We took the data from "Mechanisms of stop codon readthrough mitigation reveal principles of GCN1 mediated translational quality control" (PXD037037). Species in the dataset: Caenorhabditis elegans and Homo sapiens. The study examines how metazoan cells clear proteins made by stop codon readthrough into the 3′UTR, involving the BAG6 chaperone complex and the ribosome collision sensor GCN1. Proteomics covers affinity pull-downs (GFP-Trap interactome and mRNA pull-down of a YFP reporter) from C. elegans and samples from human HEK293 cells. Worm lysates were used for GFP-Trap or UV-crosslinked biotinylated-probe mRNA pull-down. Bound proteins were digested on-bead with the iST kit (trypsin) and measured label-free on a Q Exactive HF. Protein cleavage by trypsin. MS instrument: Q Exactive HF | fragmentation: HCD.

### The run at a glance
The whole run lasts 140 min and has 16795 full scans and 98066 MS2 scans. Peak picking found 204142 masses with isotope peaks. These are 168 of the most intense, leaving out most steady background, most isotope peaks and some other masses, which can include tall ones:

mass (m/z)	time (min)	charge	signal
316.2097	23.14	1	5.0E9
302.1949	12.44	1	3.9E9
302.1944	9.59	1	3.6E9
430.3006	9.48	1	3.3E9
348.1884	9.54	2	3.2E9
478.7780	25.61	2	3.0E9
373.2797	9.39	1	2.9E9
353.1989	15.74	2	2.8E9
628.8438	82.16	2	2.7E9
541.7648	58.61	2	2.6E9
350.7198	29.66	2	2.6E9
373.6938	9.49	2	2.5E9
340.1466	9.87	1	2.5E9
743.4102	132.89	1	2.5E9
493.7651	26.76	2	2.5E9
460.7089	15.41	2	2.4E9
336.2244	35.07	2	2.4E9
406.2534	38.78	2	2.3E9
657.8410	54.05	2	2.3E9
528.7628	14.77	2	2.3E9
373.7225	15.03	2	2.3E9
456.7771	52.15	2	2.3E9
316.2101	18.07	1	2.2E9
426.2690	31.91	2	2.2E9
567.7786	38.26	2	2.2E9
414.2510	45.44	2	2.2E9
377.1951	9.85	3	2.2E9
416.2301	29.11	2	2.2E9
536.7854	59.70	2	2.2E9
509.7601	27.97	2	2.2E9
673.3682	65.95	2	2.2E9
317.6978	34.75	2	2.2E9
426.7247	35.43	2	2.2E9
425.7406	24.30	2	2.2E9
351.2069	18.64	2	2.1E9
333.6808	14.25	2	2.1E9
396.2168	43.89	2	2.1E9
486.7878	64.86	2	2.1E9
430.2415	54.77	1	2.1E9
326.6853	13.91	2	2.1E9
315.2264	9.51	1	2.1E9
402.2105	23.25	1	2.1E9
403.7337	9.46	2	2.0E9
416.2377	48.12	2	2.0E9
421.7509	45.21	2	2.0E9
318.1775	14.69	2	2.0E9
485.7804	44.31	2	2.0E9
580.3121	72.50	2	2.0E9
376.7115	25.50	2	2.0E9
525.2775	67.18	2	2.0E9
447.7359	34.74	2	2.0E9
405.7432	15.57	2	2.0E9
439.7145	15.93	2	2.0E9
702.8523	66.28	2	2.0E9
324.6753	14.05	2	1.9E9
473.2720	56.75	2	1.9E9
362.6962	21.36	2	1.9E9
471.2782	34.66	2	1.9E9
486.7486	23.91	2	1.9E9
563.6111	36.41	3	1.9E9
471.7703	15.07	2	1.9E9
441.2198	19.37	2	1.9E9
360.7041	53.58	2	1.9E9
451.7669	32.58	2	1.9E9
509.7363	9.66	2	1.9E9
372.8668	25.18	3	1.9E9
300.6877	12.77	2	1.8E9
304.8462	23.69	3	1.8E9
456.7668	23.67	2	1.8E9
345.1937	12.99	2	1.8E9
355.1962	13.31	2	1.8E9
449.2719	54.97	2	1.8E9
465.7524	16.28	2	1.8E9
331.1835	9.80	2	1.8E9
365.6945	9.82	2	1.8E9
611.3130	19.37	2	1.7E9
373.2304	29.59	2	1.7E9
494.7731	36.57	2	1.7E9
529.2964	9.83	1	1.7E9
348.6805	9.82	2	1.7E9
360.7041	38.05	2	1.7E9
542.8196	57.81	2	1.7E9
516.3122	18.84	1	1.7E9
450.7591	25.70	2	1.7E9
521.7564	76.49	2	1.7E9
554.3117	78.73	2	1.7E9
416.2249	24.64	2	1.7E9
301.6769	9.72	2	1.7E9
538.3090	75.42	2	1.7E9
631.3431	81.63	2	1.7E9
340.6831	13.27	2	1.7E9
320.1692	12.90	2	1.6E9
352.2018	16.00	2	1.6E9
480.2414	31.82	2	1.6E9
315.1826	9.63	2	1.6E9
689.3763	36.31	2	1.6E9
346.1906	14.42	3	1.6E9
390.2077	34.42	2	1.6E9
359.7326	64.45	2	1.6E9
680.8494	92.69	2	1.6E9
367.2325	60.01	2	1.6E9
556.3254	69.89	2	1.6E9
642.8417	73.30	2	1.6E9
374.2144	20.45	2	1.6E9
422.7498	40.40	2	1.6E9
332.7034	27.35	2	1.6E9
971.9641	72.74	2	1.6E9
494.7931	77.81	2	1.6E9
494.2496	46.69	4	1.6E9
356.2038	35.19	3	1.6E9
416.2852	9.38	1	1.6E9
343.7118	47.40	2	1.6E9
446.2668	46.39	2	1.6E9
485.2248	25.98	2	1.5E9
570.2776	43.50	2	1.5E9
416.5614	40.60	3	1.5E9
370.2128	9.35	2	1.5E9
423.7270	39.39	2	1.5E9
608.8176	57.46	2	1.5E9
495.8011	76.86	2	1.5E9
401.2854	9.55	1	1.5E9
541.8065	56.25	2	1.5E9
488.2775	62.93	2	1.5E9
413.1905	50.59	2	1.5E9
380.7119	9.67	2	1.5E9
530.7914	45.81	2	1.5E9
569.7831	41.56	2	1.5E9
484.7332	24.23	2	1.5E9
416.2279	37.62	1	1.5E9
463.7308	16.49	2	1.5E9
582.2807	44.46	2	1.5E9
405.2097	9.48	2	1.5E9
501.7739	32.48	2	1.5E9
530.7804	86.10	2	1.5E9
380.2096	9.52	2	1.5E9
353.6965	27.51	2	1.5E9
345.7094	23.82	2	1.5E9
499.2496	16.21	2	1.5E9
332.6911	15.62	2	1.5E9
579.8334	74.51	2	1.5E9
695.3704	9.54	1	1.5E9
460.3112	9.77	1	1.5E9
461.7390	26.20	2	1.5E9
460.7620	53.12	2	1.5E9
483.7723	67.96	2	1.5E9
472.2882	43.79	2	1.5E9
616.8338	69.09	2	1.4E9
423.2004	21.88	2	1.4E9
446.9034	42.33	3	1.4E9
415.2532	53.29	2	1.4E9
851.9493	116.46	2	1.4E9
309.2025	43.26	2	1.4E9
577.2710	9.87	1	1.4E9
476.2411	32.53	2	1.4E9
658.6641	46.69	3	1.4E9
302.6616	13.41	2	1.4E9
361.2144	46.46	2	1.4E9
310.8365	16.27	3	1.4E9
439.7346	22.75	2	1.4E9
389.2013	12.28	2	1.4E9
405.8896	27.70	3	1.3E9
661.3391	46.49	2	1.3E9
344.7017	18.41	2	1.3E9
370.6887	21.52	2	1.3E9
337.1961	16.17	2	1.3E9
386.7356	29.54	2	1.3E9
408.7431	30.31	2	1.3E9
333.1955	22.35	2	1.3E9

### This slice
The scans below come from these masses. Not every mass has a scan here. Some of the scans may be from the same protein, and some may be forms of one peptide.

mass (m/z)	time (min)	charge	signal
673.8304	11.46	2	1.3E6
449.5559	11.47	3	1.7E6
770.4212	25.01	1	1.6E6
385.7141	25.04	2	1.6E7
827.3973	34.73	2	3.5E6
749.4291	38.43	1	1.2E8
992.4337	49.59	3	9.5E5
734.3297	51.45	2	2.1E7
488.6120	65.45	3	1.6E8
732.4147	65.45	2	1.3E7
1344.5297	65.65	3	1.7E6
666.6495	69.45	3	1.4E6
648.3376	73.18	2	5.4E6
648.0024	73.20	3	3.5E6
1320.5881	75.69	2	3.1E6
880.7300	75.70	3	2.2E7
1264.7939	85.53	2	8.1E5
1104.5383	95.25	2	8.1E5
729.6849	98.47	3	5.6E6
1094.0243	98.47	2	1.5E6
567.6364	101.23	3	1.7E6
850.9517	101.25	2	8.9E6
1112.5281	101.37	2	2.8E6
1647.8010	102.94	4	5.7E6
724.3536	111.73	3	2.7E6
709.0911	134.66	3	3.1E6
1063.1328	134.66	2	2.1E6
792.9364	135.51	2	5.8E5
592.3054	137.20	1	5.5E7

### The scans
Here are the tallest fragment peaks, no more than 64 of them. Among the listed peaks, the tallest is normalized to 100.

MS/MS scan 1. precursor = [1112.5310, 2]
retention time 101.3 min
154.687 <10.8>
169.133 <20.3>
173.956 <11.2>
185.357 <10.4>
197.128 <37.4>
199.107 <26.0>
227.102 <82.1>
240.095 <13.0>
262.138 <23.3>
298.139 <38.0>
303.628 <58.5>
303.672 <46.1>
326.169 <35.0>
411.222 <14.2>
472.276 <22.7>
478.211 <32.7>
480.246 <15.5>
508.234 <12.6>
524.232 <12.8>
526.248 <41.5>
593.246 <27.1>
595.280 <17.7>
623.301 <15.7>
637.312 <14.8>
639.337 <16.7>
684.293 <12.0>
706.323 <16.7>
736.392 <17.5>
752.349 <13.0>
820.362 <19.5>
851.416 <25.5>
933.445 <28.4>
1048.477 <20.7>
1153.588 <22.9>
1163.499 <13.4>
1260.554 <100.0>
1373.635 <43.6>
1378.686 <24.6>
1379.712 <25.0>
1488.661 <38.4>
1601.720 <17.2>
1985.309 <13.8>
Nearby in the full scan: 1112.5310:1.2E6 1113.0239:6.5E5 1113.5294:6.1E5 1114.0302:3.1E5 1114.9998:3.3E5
Peptide: VPEPEALDLPDDLNLDSEDK 99%
Fragment annotation: 169.13 -> a2 | 197.13 -> b2 | 199.11 -> internal PE-CO | 227.10 -> internal PE | 262.14 -> y2 | 298.14 -> internal PEA | 326.17 -> b3 | 411.22 -> internal PEAL | 478.21 -> y4 | 524.23 -> internal PEPEA | 526.25 -> internal PEALD | 623.30 -> b6 | 637.31 -> internal PEPEAL | 706.32 -> y6 | 736.39 -> b7 | 820.36 -> y7 | 851.42 -> b8 | 933.45 -> y8 | 1048.48 -> y9 | 1163.50 -> y10 | 1260.55 -> y11 | 1373.64 -> y12 | 1488.66 -> y13

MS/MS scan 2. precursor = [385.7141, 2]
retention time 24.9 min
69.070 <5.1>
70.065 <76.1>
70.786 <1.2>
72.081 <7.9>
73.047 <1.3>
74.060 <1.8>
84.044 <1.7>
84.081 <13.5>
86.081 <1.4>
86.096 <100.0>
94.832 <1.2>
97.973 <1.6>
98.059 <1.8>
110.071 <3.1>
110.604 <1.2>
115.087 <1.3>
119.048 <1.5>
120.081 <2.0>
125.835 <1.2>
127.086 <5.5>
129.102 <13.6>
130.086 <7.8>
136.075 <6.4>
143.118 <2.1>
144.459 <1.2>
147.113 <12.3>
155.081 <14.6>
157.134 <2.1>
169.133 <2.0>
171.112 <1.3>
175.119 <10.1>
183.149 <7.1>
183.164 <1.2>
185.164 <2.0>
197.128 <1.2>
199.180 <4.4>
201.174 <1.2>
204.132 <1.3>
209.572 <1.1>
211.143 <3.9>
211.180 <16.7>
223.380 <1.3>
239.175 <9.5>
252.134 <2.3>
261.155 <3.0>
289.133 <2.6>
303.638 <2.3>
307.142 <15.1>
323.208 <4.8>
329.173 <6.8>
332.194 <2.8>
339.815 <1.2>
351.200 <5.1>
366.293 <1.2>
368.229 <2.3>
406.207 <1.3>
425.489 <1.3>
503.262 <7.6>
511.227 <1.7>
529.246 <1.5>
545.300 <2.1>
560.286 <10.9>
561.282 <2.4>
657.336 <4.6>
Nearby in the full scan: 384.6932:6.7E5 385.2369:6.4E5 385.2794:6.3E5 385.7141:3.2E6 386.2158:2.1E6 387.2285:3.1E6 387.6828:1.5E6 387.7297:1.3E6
Peptide: IPGPVC[Carbamidomethyl]K 99%
Fragment annotation: 70.07 -> immonium P | 72.08 -> immonium V | 84.08 -> immonium K-NH3 | 86.10 -> immonium L/I | 127.09 -> internal PG-CO | 129.10 -> y1-H2O | 130.09 -> y1-NH3 | 147.11 -> y1 | 155.08 -> internal PG | 169.13 -> internal PV-CO | 183.15 -> a2 | 197.13 -> internal PV | 211.14 -> b2 | 252.13 -> y4++ | 289.13 -> y2-H2O | 307.14 -> y2 | 329.17 -> y6++ | 351.20 -> internal PGPV | 406.21 -> y3 | 503.26 -> y4 | 560.29 -> y5 | 657.34 -> y6

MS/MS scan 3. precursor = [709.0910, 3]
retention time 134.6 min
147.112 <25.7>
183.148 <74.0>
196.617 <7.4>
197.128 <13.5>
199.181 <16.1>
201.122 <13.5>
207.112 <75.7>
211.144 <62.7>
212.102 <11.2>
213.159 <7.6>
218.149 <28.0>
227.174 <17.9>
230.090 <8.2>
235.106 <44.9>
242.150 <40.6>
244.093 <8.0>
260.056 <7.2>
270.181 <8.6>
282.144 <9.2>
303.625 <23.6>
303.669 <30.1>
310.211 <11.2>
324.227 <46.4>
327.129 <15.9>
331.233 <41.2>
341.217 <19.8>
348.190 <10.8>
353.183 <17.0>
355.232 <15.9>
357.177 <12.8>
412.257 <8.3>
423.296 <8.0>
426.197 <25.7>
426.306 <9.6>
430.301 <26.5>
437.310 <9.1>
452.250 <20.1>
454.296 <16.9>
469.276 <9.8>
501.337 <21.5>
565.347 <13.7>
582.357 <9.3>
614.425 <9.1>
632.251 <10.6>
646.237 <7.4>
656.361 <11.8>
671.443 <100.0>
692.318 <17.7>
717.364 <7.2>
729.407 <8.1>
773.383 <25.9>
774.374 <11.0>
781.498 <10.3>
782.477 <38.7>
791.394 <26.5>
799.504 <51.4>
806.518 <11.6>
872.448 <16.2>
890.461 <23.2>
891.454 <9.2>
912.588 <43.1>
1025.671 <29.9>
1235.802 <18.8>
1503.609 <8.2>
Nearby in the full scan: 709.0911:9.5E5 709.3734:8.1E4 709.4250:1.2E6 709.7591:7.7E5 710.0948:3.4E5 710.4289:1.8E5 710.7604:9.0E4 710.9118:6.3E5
Peptide: AYLDQTVVPILLQGLAVLAK 99%
Fragment annotation: 147.11 -> y1 | 183.15 -> internal PI-CO | 197.13 -> internal VP | 199.18 -> internal IL-CO | 201.12 -> y2-NH3 | 207.11 -> a2 | 211.14 -> internal PI | 213.16 -> internal VL | 218.15 -> y2 | 227.17 -> internal IL | 235.11 -> b2 | 242.15 -> internal LQ | 244.09 -> internal DQ | 310.21 -> internal VPI | 324.23 -> internal PIL | 331.23 -> y3 | 341.22 -> internal GLAV | 348.19 -> b3 | 355.23 -> internal LLQ | 357.18 -> internal LDQ | 412.26 -> internal LLQG | 423.30 -> internal VPIL | 430.30 -> y4 | 437.31 -> internal PILL | 501.34 -> y5 | 614.43 -> y6 | 671.44 -> y7 | 692.32 -> b6 | 773.38 -> b7-H2O | 774.37 -> b7-NH3 | 782.48 -> y8-NH3 | 791.39 -> b7 | 799.50 -> y8 | 872.45 -> b8-H2O | 890.46 -> b8 | 912.59 -> y9 | 1025.67 -> y10 | 1235.80 -> y12

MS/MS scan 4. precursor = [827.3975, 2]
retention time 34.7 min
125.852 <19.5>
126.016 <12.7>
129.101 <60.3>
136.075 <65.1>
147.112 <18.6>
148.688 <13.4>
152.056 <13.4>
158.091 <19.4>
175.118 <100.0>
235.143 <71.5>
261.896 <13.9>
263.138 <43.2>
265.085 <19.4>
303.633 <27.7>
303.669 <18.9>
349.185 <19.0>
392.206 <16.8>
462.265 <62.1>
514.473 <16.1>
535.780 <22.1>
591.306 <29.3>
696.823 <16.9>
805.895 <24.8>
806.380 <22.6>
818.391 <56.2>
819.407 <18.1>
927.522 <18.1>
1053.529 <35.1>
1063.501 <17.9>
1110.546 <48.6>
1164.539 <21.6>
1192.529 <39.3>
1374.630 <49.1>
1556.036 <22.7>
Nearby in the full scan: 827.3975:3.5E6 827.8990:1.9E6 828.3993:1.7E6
Peptide: no reliable match

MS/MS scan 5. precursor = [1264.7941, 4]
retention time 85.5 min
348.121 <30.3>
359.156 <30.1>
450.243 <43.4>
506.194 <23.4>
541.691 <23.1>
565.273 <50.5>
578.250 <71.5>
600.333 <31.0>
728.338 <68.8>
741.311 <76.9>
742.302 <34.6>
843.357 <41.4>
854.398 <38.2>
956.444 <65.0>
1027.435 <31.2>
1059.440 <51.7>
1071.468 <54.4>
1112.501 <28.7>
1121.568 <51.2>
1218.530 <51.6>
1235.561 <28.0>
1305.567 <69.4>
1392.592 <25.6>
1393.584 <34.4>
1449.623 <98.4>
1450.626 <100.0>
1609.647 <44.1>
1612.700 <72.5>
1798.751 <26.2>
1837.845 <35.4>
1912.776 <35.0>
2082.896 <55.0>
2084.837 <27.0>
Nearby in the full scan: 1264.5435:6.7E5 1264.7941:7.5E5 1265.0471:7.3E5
Peptide: no confident match

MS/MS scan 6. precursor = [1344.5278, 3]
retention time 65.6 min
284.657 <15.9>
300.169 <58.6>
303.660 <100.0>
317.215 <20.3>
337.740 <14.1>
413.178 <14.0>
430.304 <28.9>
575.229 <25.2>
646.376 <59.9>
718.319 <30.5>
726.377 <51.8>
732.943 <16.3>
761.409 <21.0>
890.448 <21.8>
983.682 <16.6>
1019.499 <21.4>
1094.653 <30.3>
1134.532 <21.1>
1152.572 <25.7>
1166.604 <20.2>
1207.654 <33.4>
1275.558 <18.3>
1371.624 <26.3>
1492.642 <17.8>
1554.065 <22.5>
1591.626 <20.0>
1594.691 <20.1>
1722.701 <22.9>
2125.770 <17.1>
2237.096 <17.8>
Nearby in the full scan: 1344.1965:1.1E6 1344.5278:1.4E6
Peptide: LWGDDDEEEDEEEEDNKTEETGPGM[Oxidation]DEEDSELVAK via the M+2 peak 45%; alternatively LWGDDDEEEDEEEEDN[Deamidated]KTEETGPGM[Oxidation]DEEDSELVAK via the M+1 peak 25%; alternatively LWGDDDEEEDEEEEDNKTEETGP[Oxidation]GMDEEDSELVAK via the M+2 peak 20%
Fragment annotation, taking the likeliest candidate: 300.17 -> b2 | 317.22 -> y3 | 430.30 -> y4 | 646.38 -> y6 | 718.32 -> y13++ | 761.41 -> y7 | 890.45 -> y8 | 1019.50 -> y9 | 1134.53 -> y10 | 1275.56 -> y23-H2O++ | 1371.62 -> y13-CH4SO | 1492.64 -> y14 | 1591.63 -> y28-NH3++

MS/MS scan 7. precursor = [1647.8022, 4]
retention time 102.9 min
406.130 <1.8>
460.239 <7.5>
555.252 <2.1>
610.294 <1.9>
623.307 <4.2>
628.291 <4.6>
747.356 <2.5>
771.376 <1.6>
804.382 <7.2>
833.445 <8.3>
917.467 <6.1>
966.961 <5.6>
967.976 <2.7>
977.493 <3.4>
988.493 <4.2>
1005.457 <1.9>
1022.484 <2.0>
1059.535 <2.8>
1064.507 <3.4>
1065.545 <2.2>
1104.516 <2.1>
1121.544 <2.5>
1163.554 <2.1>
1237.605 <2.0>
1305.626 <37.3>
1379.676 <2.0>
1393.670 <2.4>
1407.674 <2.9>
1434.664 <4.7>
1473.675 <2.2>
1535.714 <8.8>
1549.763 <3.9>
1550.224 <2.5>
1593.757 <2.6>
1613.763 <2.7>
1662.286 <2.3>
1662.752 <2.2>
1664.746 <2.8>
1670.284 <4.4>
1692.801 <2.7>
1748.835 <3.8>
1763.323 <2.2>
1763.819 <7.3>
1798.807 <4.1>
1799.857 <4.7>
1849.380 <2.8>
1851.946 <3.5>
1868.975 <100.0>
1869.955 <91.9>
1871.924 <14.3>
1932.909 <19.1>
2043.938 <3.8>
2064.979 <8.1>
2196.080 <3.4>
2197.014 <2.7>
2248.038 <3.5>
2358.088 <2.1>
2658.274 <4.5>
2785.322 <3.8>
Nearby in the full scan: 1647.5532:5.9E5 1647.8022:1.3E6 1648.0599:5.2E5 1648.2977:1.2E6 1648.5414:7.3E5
Peptide: unassigned

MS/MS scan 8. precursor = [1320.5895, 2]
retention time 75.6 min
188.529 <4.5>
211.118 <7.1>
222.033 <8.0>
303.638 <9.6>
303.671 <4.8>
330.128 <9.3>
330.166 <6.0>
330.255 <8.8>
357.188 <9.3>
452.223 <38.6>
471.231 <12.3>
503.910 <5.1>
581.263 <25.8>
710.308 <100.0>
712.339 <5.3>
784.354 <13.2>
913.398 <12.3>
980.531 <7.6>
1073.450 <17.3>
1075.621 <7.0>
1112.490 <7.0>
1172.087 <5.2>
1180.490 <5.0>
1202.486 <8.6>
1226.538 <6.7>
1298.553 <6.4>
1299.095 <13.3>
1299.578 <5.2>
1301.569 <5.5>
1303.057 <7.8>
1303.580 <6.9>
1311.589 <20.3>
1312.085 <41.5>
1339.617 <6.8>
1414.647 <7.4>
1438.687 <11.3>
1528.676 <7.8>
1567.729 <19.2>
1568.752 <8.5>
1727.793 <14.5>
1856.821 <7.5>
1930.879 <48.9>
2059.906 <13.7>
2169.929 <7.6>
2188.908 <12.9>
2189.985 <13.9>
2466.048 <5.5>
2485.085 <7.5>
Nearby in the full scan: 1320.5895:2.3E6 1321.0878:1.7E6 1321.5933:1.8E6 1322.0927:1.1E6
Peptide: ARENPSEEAQNLVEFTDEEGYGR 99%
Fragment annotation: 211.12 -> b2-NH3 | 330.13 -> internal EEA | 357.19 -> b3 | 452.22 -> y4 | 471.23 -> b4 | 581.26 -> y5 | 710.31 -> y6 | 784.35 -> b7 | 913.40 -> b8 | 1073.45 -> y9 | 1112.49 -> b10 | 1202.49 -> y10 | 1226.54 -> b11 | 1301.57 -> y11 | 1311.59 -> parent-H2O++ | 1312.09 -> parent-NH3++ | 1339.62 -> b12 | 1414.65 -> y12 | 1438.69 -> b13 | 1528.68 -> y13 | 1567.73 -> b14 | 1727.79 -> y15 | 1856.82 -> y16 | 1930.88 -> b17 | 2059.91 -> b18 | 2169.93 -> y19 | 2466.05 -> b22

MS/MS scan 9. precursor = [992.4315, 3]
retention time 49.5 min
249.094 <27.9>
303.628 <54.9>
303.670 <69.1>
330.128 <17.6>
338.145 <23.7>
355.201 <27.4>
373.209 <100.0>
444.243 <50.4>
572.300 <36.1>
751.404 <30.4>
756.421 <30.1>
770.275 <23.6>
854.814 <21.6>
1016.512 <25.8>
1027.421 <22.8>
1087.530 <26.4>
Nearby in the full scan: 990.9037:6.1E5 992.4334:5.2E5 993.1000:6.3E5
Peptide: EHASC[Carbamidomethyl]GQTGVENM[Oxidation]QNTQAMELAGAAPEK 90%
Fragment annotation: 249.09 -> b2-H2O | 338.15 -> b3 | 355.20 -> y3-H2O | 373.21 -> y3 | 444.24 -> y4 | 572.30 -> y6 | 756.42 -> y8 | 770.28 -> b7 | 1016.51 -> y10 | 1027.42 -> b10 | 1087.53 -> y11

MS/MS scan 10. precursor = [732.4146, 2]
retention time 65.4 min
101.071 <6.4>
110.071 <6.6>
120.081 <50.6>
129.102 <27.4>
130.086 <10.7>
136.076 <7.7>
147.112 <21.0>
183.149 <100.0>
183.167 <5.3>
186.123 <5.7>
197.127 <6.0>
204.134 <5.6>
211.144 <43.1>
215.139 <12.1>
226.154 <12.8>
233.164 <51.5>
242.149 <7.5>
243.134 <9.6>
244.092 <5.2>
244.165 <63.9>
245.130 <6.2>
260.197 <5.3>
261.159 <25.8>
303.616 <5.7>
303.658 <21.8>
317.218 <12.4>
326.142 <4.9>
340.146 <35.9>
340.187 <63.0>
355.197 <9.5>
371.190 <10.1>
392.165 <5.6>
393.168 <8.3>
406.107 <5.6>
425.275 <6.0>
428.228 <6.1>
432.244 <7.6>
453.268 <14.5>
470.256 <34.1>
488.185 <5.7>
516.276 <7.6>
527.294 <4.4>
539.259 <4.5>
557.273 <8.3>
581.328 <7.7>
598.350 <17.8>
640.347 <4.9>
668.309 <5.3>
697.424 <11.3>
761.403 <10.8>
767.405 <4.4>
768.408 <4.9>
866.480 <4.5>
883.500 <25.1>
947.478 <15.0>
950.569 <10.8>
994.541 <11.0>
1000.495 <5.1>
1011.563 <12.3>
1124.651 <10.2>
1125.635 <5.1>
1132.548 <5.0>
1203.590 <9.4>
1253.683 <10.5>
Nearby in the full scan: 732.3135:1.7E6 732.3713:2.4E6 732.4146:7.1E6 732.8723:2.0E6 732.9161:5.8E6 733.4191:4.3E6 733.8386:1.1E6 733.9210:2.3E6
Peptide: PIEIQWVKPEPK 99%
Fragment annotation: 101.07 -> immonium Q | 129.10 -> y1-H2O | 130.09 -> y1-NH3 | 147.11 -> y1 | 183.15 -> a2 | 211.14 -> b2 | 215.14 -> internal IE-CO | 226.15 -> y2-H2O | 242.15 -> internal IQ | 243.13 -> internal IE | 244.17 -> y2 | 340.19 -> b3 | 355.20 -> y3-H2O | 371.19 -> internal EIQ | 425.28 -> a4 | 428.23 -> internal IQW | 453.27 -> b4 | 470.26 -> y4 | 527.29 -> internal IQWV | 557.27 -> internal EIQW | 581.33 -> b5 | 598.35 -> y5 | 697.42 -> y6 | 767.41 -> b6 | 866.48 -> b7 | 883.50 -> y7 | 994.54 -> y8-NH3 | 1011.56 -> y8 | 1124.65 -> y9 | 1253.68 -> y10

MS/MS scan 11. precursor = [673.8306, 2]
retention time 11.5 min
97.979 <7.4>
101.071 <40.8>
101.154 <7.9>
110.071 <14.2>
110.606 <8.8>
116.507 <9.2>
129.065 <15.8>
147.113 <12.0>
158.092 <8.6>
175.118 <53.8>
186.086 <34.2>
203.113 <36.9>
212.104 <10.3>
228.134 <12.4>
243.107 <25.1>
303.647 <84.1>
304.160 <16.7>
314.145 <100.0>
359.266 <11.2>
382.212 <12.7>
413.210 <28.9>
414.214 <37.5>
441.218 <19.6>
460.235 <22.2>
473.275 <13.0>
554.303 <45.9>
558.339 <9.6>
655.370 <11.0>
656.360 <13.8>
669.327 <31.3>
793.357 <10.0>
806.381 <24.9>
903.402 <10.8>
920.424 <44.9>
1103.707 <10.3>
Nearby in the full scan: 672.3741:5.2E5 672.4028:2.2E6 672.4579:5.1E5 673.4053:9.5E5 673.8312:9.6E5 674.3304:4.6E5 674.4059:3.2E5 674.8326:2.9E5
Peptide: AGGQINHDLHER 99%
Fragment annotation: 101.07 -> a2 | 110.07 -> immonium H | 129.07 -> b2 | 158.09 -> a3 | 175.12 -> y1 | 186.09 -> b3 | 228.13 -> internal IN | 243.11 -> internal GGQ | 304.16 -> y2 | 314.15 -> b4 | 413.21 -> internal GQIN | 441.22 -> y3 | 554.30 -> y4 | 669.33 -> y5 | 793.36 -> b8 | 806.38 -> y6 | 903.40 -> y7-NH3 | 920.42 -> y7

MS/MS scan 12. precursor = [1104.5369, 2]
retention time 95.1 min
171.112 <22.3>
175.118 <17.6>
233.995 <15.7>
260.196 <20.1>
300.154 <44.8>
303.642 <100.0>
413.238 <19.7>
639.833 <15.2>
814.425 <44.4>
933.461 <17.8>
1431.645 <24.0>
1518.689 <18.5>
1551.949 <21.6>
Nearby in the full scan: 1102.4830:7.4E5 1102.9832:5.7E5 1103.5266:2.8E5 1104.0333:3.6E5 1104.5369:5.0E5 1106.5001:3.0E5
Peptide: GLEIYISGEGDASTPDNLDLK via the M+1 peak 90%
Fragment annotation: 171.11 -> b2 | 260.20 -> y2 | 300.15 -> b3 | 413.24 -> b4 | 814.43 -> y7 | 1431.65 -> y14 | 1518.69 -> y15

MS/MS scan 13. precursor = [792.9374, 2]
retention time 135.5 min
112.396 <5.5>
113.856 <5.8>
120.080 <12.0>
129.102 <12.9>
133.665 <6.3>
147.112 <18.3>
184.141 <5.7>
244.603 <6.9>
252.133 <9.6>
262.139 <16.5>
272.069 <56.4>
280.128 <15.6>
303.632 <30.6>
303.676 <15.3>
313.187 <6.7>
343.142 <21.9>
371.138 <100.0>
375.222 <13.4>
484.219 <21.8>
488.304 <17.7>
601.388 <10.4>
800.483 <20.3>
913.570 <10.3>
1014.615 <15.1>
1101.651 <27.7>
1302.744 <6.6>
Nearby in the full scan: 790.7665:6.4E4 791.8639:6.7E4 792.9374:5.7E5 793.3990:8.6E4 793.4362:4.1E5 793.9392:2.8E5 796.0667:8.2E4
Peptide: [Gln->pyro-Glu]-QC[Carbamidomethyl]VLSTLAQLLLDK 99%
Fragment annotation: 129.10 -> y1-H2O | 147.11 -> y1 | 262.14 -> y2 | 272.07 -> b2 | 313.19 -> internal LAQ | 343.14 -> a3 | 371.14 -> b3 | 375.22 -> y3 | 484.22 -> b4 | 488.30 -> y4 | 601.39 -> y5 | 800.48 -> y7 | 913.57 -> y8 | 1014.62 -> y9 | 1101.65 -> y10

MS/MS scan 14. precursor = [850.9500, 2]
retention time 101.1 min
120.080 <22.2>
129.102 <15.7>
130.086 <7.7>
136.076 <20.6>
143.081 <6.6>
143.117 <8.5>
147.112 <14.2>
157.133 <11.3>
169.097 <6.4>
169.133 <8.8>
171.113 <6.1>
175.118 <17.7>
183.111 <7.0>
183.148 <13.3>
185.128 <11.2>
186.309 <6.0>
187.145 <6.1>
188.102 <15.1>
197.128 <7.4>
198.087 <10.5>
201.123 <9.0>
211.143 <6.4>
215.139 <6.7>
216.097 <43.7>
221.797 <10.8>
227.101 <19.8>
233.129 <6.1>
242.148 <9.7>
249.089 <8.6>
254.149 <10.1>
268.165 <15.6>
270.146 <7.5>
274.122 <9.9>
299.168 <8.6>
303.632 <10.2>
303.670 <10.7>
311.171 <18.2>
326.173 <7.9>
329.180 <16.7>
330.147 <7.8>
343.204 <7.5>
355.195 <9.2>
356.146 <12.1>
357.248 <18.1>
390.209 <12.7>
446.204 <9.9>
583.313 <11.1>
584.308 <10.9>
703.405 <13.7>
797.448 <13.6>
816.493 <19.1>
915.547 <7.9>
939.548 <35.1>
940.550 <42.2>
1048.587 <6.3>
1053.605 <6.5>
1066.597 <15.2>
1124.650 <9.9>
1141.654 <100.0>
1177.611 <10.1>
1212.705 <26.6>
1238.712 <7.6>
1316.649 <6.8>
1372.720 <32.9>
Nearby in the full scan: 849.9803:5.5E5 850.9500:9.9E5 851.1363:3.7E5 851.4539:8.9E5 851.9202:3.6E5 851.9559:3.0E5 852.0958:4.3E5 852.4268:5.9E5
Peptide: NTLC[Carbamidomethyl]APEVISLINTR 99%
Fragment annotation: 175.12 -> y1 | 188.10 -> a2 | 198.09 -> b2-H2O | 216.10 -> b2 | 311.17 -> b3-H2O | 329.18 -> b3 | 390.21 -> y3 | 446.20 -> internal TLC[Carbamidomethyl]A | 703.41 -> y6 | 816.49 -> y7 | 915.55 -> y8 | 1141.65 -> y10 | 1212.71 -> y11 | 1372.72 -> y12

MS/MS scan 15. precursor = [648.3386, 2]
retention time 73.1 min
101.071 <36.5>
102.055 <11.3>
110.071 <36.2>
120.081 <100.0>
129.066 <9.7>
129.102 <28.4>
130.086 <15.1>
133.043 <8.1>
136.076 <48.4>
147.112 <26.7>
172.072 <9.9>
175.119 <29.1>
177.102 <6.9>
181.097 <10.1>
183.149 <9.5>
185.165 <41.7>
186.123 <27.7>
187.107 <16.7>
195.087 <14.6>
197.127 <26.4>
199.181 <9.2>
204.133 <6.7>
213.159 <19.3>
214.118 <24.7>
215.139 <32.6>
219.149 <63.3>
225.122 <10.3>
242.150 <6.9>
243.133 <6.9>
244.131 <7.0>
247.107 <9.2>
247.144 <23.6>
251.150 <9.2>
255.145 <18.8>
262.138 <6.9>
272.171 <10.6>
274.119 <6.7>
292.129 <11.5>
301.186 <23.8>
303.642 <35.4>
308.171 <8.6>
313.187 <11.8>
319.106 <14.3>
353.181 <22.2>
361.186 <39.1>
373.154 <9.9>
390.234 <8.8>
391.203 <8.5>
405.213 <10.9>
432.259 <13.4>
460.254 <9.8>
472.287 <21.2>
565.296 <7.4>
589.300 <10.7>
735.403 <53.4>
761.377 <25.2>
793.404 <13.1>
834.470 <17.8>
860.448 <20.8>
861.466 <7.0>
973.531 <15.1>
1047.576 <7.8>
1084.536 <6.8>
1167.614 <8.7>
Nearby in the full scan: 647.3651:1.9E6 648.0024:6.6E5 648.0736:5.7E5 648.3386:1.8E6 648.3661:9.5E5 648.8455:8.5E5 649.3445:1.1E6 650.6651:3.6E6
Peptide: QGHLVSSDLSPR 99%
Fragment annotation: 101.07 -> a1 | 110.07 -> immonium H | 175.12 -> y1 | 255.15 -> y2-NH3 | 272.17 -> y2 | 472.29 -> y4 | 761.38 -> y7 | 860.45 -> y8 | 973.53 -> y9 | 1167.61 -> y11

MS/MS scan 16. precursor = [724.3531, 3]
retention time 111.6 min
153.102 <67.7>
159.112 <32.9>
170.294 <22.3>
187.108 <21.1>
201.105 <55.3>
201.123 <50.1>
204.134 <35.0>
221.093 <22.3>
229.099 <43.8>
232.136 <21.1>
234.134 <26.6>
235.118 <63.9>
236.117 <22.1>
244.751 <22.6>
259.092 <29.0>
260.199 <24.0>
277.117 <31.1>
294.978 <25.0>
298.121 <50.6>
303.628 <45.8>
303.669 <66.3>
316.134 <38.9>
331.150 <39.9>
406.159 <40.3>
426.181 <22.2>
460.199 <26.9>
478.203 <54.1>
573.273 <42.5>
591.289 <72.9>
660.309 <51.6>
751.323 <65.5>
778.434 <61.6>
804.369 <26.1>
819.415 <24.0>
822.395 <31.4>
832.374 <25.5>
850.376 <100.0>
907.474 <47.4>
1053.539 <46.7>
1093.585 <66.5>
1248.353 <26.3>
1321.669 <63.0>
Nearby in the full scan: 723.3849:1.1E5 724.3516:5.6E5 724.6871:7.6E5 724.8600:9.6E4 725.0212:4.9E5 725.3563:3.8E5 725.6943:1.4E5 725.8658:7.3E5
Peptide: HPNEIC[Carbamidomethyl]VPMSVEFEELLK 99%
Fragment annotation: 159.11 -> internal SV-CO | 187.11 -> internal SV | 201.11 -> internal PM-CO | 229.10 -> internal PM | 235.12 -> b2 | 259.09 -> internal EE | 260.20 -> y2 | 277.12 -> internal EF | 298.12 -> internal PMS-H2O | 316.13 -> internal PMS | 331.15 -> b3-H2O | 406.16 -> internal EFE | 460.20 -> b4-H2O | 478.20 -> b4 | 573.27 -> b5-H2O | 591.29 -> b5 | 751.32 -> b6 | 778.43 -> y6 | 822.40 -> a7 | 832.37 -> b7-H2O | 850.38 -> b7 | 907.47 -> y7 | 1093.59 -> y9 | 1321.67 -> y11

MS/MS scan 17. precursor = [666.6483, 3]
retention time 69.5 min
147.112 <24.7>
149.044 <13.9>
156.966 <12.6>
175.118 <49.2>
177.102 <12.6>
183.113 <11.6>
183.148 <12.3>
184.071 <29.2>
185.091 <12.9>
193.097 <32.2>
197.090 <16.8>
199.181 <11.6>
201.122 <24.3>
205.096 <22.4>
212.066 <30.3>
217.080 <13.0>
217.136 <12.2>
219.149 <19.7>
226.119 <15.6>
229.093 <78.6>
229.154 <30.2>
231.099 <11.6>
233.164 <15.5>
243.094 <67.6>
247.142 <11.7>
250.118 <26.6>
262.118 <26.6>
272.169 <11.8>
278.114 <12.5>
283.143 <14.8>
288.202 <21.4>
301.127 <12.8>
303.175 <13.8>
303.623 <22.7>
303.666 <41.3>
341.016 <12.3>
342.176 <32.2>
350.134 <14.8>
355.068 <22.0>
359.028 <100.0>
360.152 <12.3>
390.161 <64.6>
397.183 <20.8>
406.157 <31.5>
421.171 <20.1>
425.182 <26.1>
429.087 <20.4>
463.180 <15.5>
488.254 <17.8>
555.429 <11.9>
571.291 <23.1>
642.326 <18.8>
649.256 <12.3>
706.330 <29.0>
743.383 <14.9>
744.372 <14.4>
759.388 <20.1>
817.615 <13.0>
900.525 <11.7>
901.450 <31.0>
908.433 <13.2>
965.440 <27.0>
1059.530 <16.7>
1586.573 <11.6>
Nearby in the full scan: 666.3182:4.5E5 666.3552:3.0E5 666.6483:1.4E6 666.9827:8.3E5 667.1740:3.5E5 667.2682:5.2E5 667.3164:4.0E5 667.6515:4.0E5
Peptide: NNIADYALSAGTTAM[Oxidation]NAQR 90%
Fragment annotation: 175.12 -> y1 | 212.07 -> b2-NH3 | 229.09 -> b2 | 303.18 -> y2 | 342.18 -> b3 | 488.25 -> y4 | 571.29 -> y5-CH4SO | 642.33 -> y6-CH4SO | 706.33 -> y6 | 901.45 -> y9-CH4SO | 908.43 -> y8 | 965.44 -> y9

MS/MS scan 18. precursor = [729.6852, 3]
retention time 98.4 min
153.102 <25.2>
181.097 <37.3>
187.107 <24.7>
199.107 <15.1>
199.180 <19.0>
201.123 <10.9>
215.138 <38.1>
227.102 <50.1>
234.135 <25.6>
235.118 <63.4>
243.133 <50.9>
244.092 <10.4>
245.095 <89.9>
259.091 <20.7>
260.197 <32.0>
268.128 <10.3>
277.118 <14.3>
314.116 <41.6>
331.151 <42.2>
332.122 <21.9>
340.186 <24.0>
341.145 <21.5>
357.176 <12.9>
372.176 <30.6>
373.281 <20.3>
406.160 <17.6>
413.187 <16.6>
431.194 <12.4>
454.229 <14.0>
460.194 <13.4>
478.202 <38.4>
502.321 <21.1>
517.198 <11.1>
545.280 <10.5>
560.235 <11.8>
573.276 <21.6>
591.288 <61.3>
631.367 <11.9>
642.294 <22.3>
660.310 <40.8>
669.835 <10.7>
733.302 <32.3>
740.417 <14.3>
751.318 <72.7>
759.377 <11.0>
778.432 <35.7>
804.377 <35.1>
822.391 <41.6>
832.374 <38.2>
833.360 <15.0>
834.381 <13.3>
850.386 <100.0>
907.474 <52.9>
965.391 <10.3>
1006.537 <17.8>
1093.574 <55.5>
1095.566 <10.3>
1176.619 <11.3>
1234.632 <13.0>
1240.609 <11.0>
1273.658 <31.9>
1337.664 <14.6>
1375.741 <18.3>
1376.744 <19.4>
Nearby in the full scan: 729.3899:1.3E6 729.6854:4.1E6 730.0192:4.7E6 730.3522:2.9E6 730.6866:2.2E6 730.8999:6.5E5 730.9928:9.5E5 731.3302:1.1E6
Relative to scan 16, the neutral mass is about 16.00 Da heavier. Shared peaks include that scan's b4, b5, b6, b7, y2, y6, y7 and y9. Moved by the same mass: that scan's y11 to 1337.66.
Peptide: HPNEIC[Carbamidomethyl]VPM[Oxidation]SVEFEELLK 99%
Fragment annotation: 187.11 -> internal SV | 215.14 -> internal EI-CO | 235.12 -> b2 | 243.13 -> internal EI | 244.09 -> internal NE | 245.10 -> internal PM[Oxidation] | 259.09 -> internal EE | 260.20 -> y2 | 277.12 -> internal EF | 331.15 -> b3-H2O | 341.15 -> internal PNE | 357.18 -> internal NEI | 372.18 -> internal EEL | 373.28 -> y3 | 406.16 -> internal EFE | 431.19 -> internal VPM[Oxidation]S | 454.23 -> internal PNEI | 460.19 -> b4-H2O | 478.20 -> b4 | 502.32 -> y4 | 560.24 -> internal PM[Oxidation]SVE | 573.28 -> b5-H2O | 591.29 -> b5 | 631.37 -> y5 | 733.30 -> b6-H2O | 751.32 -> b6 | 778.43 -> y6 | 822.39 -> a7 | 832.37 -> b7-H2O | 833.36 -> b7-NH3 | 850.39 -> b7 | 907.47 -> y7 | 1006.54 -> y8 | 1093.57 -> y9 | 1176.62 -> y10-CH4SO | 1240.61 -> y10 | 1273.66 -> y11-CH4SO | 1337.66 -> y11

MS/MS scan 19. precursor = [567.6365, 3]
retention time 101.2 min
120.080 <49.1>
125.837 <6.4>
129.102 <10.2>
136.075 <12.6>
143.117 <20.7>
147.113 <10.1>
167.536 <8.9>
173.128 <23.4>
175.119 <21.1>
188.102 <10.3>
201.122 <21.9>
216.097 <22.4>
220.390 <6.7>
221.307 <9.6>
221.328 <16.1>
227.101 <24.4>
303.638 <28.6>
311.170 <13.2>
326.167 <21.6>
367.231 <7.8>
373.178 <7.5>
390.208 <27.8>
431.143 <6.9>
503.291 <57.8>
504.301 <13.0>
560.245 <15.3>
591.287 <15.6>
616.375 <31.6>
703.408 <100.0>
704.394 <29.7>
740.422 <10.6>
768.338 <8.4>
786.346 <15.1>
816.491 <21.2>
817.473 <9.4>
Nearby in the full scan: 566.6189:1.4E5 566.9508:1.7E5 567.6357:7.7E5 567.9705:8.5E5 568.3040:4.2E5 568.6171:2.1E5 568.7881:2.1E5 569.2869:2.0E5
Same neutral mass as scan 14, in a different charge state and at about the same time. Shared peaks include scan 14's b2, y1, y3, y6 and y7.
Peptide: NTLC[Carbamidomethyl]APEVISLINTR 99%
Fragment annotation: 173.13 -> internal IS-CO | 175.12 -> y1 | 188.10 -> a2 | 201.12 -> internal IS | 216.10 -> b2 | 227.10 -> internal PE | 311.17 -> b3-H2O | 326.17 -> internal PEV | 373.18 -> y3-NH3 | 390.21 -> y3 | 503.29 -> y4 | 560.25 -> b5 | 616.38 -> y5 | 703.41 -> y6 | 768.34 -> b7-H2O | 786.35 -> b7 | 816.49 -> y7

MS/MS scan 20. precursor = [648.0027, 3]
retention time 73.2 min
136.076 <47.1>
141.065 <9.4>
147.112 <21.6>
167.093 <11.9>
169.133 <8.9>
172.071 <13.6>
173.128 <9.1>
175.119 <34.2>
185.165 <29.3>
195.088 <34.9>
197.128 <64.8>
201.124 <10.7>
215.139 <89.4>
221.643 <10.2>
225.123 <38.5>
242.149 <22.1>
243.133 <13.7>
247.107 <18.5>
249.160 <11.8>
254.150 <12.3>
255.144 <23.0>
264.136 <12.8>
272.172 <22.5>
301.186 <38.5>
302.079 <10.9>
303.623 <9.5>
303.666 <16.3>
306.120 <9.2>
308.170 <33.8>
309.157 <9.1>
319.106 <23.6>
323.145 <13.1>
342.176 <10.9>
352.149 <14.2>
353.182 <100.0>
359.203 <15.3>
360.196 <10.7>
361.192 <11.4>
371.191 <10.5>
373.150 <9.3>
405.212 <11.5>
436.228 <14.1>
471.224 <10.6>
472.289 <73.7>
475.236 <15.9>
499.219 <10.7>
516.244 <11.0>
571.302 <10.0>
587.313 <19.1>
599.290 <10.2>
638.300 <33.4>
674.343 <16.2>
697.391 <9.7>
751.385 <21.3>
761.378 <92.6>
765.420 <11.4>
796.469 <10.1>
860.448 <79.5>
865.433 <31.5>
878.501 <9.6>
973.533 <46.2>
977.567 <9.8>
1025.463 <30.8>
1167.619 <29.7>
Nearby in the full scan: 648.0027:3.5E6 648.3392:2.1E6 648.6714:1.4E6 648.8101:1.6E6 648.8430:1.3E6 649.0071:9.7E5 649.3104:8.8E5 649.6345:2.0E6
Compared with scan 15, the neutral mass is about 646.32 Da heavier. Recurring here: scan 15's y1, y2, y4, y7, y8, y9 and y11.
Peptide: ELQYLQGHLVSSDLSPR 99%
Fragment annotation: 136.08 -> immonium Y | 167.09 -> internal GH-CO | 173.13 -> internal LS-CO | 175.12 -> y1 | 195.09 -> internal GH | 201.12 -> internal LS | 215.14 -> a2 | 225.12 -> b2-H2O | 242.15 -> internal LQ | 243.13 -> b2 | 255.14 -> y2-NH3 | 272.17 -> y2 | 308.17 -> internal GHL | 323.15 -> internal QGH | 342.18 -> y3-NH3 | 353.18 -> b3-H2O | 359.20 -> y3 | 371.19 -> b3 | 405.21 -> internal LQY | 436.23 -> internal LQGH | 472.29 -> y4 | 516.24 -> b4-H2O | 587.31 -> y5 | 674.34 -> y6 | 761.38 -> y7 | 860.45 -> y8 | 973.53 -> y9 | 1167.62 -> y11

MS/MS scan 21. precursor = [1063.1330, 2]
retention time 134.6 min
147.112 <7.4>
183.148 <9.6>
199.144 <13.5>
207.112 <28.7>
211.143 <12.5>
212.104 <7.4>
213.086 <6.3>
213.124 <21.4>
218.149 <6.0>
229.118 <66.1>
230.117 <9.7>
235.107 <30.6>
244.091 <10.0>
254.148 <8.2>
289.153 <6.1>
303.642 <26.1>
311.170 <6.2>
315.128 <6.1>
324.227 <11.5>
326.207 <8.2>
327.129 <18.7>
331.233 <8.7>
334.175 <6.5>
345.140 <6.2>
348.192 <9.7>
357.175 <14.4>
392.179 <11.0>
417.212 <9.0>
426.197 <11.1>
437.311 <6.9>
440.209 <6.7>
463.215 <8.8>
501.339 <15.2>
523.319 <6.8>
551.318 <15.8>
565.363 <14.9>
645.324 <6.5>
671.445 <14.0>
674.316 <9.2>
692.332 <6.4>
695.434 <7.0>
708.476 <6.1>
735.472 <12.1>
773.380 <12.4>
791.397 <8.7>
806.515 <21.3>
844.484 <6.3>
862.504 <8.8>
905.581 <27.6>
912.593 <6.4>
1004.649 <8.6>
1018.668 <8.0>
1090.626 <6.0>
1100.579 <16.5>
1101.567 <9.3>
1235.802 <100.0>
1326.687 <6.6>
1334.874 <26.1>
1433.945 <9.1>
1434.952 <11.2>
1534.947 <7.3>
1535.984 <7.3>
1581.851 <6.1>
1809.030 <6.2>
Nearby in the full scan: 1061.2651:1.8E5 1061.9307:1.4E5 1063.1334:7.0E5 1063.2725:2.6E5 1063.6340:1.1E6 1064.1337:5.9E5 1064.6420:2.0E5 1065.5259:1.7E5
Same neutral mass as scan 3, in a different charge state and at about the same time. The peaks in common include scan 3's b7, y1, y2, y3, y5, y7, y9 and y12.
Peptide: AYLDQTVVPILLQGLAVLAK 99%
Fragment annotation: 147.11 -> y1 | 207.11 -> a2 | 218.15 -> y2 | 235.11 -> b2 | 324.23 -> internal PIL | 327.13 -> internal DQT-H2O | 331.23 -> y3 | 345.14 -> internal DQT | 348.19 -> b3 | 357.18 -> internal LDQ | 392.18 -> internal YLD | 437.31 -> internal PILL | 463.22 -> b4 | 501.34 -> y5 | 671.45 -> y7 | 674.32 -> b6-H2O | 692.33 -> b6 | 773.38 -> b7-H2O | 791.40 -> b7 | 912.59 -> y9 | 1235.80 -> y12 | 1334.87 -> y13 | 1433.95 -> y14 | 1434.95 -> y14 isotope

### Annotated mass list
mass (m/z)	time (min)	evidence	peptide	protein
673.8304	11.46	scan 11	AGGQINHDLHER	MDN1
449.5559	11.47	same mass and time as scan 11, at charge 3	AGGQINHDLHER	MDN1
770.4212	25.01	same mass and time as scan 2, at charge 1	IPGPVC[Carbamidomethyl]K	BRIX1
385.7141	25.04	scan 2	IPGPVC[Carbamidomethyl]K	BRIX1
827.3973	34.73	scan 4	not assigned	-
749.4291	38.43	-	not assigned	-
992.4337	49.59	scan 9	EHASC[Carbamidomethyl]GQTGVENM[Oxidation]QNTQAMELAGAAPEK	MDN1
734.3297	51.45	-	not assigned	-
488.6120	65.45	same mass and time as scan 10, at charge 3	PIEIQWVKPEPK	BRIX1
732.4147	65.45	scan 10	PIEIQWVKPEPK	BRIX1
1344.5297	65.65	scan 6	LWGDDDEEEDEEEEDNKTEETGPGM[Oxidation]DEEDSELVAK via the M+2 peak (modification uncertain)	MDN1
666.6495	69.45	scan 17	NNIADYALSAGTTAM[Oxidation]NAQR	MDN1
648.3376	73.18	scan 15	QGHLVSSDLSPR	MDN1
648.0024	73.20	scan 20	ELQYLQGHLVSSDLSPR	MDN1
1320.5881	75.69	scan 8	ARENPSEEAQNLVEFTDEEGYGR	SF3A3
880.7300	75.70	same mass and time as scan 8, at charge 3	ARENPSEEAQNLVEFTDEEGYGR	SF3A3
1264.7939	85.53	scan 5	not assigned	-
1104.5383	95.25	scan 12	GLEIYISGEGDASTPDNLDLK via the M+1 peak	MDN1
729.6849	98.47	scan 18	HPNEIC[Carbamidomethyl]VPM[Oxidation]SVEFEELLK	SF3A3
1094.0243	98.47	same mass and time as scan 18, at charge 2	HPNEIC[Carbamidomethyl]VPM[Oxidation]SVEFEELLK	SF3A3
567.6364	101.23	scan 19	NTLC[Carbamidomethyl]APEVISLINTR	FAF2
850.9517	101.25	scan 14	NTLC[Carbamidomethyl]APEVISLINTR	FAF2
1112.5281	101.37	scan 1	VPEPEALDLPDDLNLDSEDK	MDN1
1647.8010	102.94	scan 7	not assigned	-
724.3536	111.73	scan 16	HPNEIC[Carbamidomethyl]VPMSVEFEELLK	SF3A3
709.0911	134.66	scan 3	AYLDQTVVPILLQGLAVLAK	DPY30
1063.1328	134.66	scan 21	AYLDQTVVPILLQGLAVLAK	DPY30
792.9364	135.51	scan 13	[Gln->pyro-Glu]-QC[Carbamidomethyl]VLSTLAQLLLDK	MDN1
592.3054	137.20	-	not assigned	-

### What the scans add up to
- Scans 1, 6, 9, 11, 12, 13, 15, 17 and 20: 9 peptides of Midasin (MDN1, Q9NU22, Homo sapiens). These scans cover residues 42-55, 82-93, 250-266, 1720-1738, 2307-2327, 4778-4812, 4873-4892 and 5029-5056 of its 5596 residues.
- Scans 2 and 10: 2 peptides of Ribosome biogenesis protein BRX1 homolog (BRIX1, Q8TDN6, Homo sapiens). These scans cover residues 47-53 and 315-326 of its 353 residues.
- Scans 8, 16 and 18: 2 peptides of Splicing factor 3A subunit 3 (SF3A3, Q12874, Homo sapiens). These scans cover residues 98-138 of its 501 residues.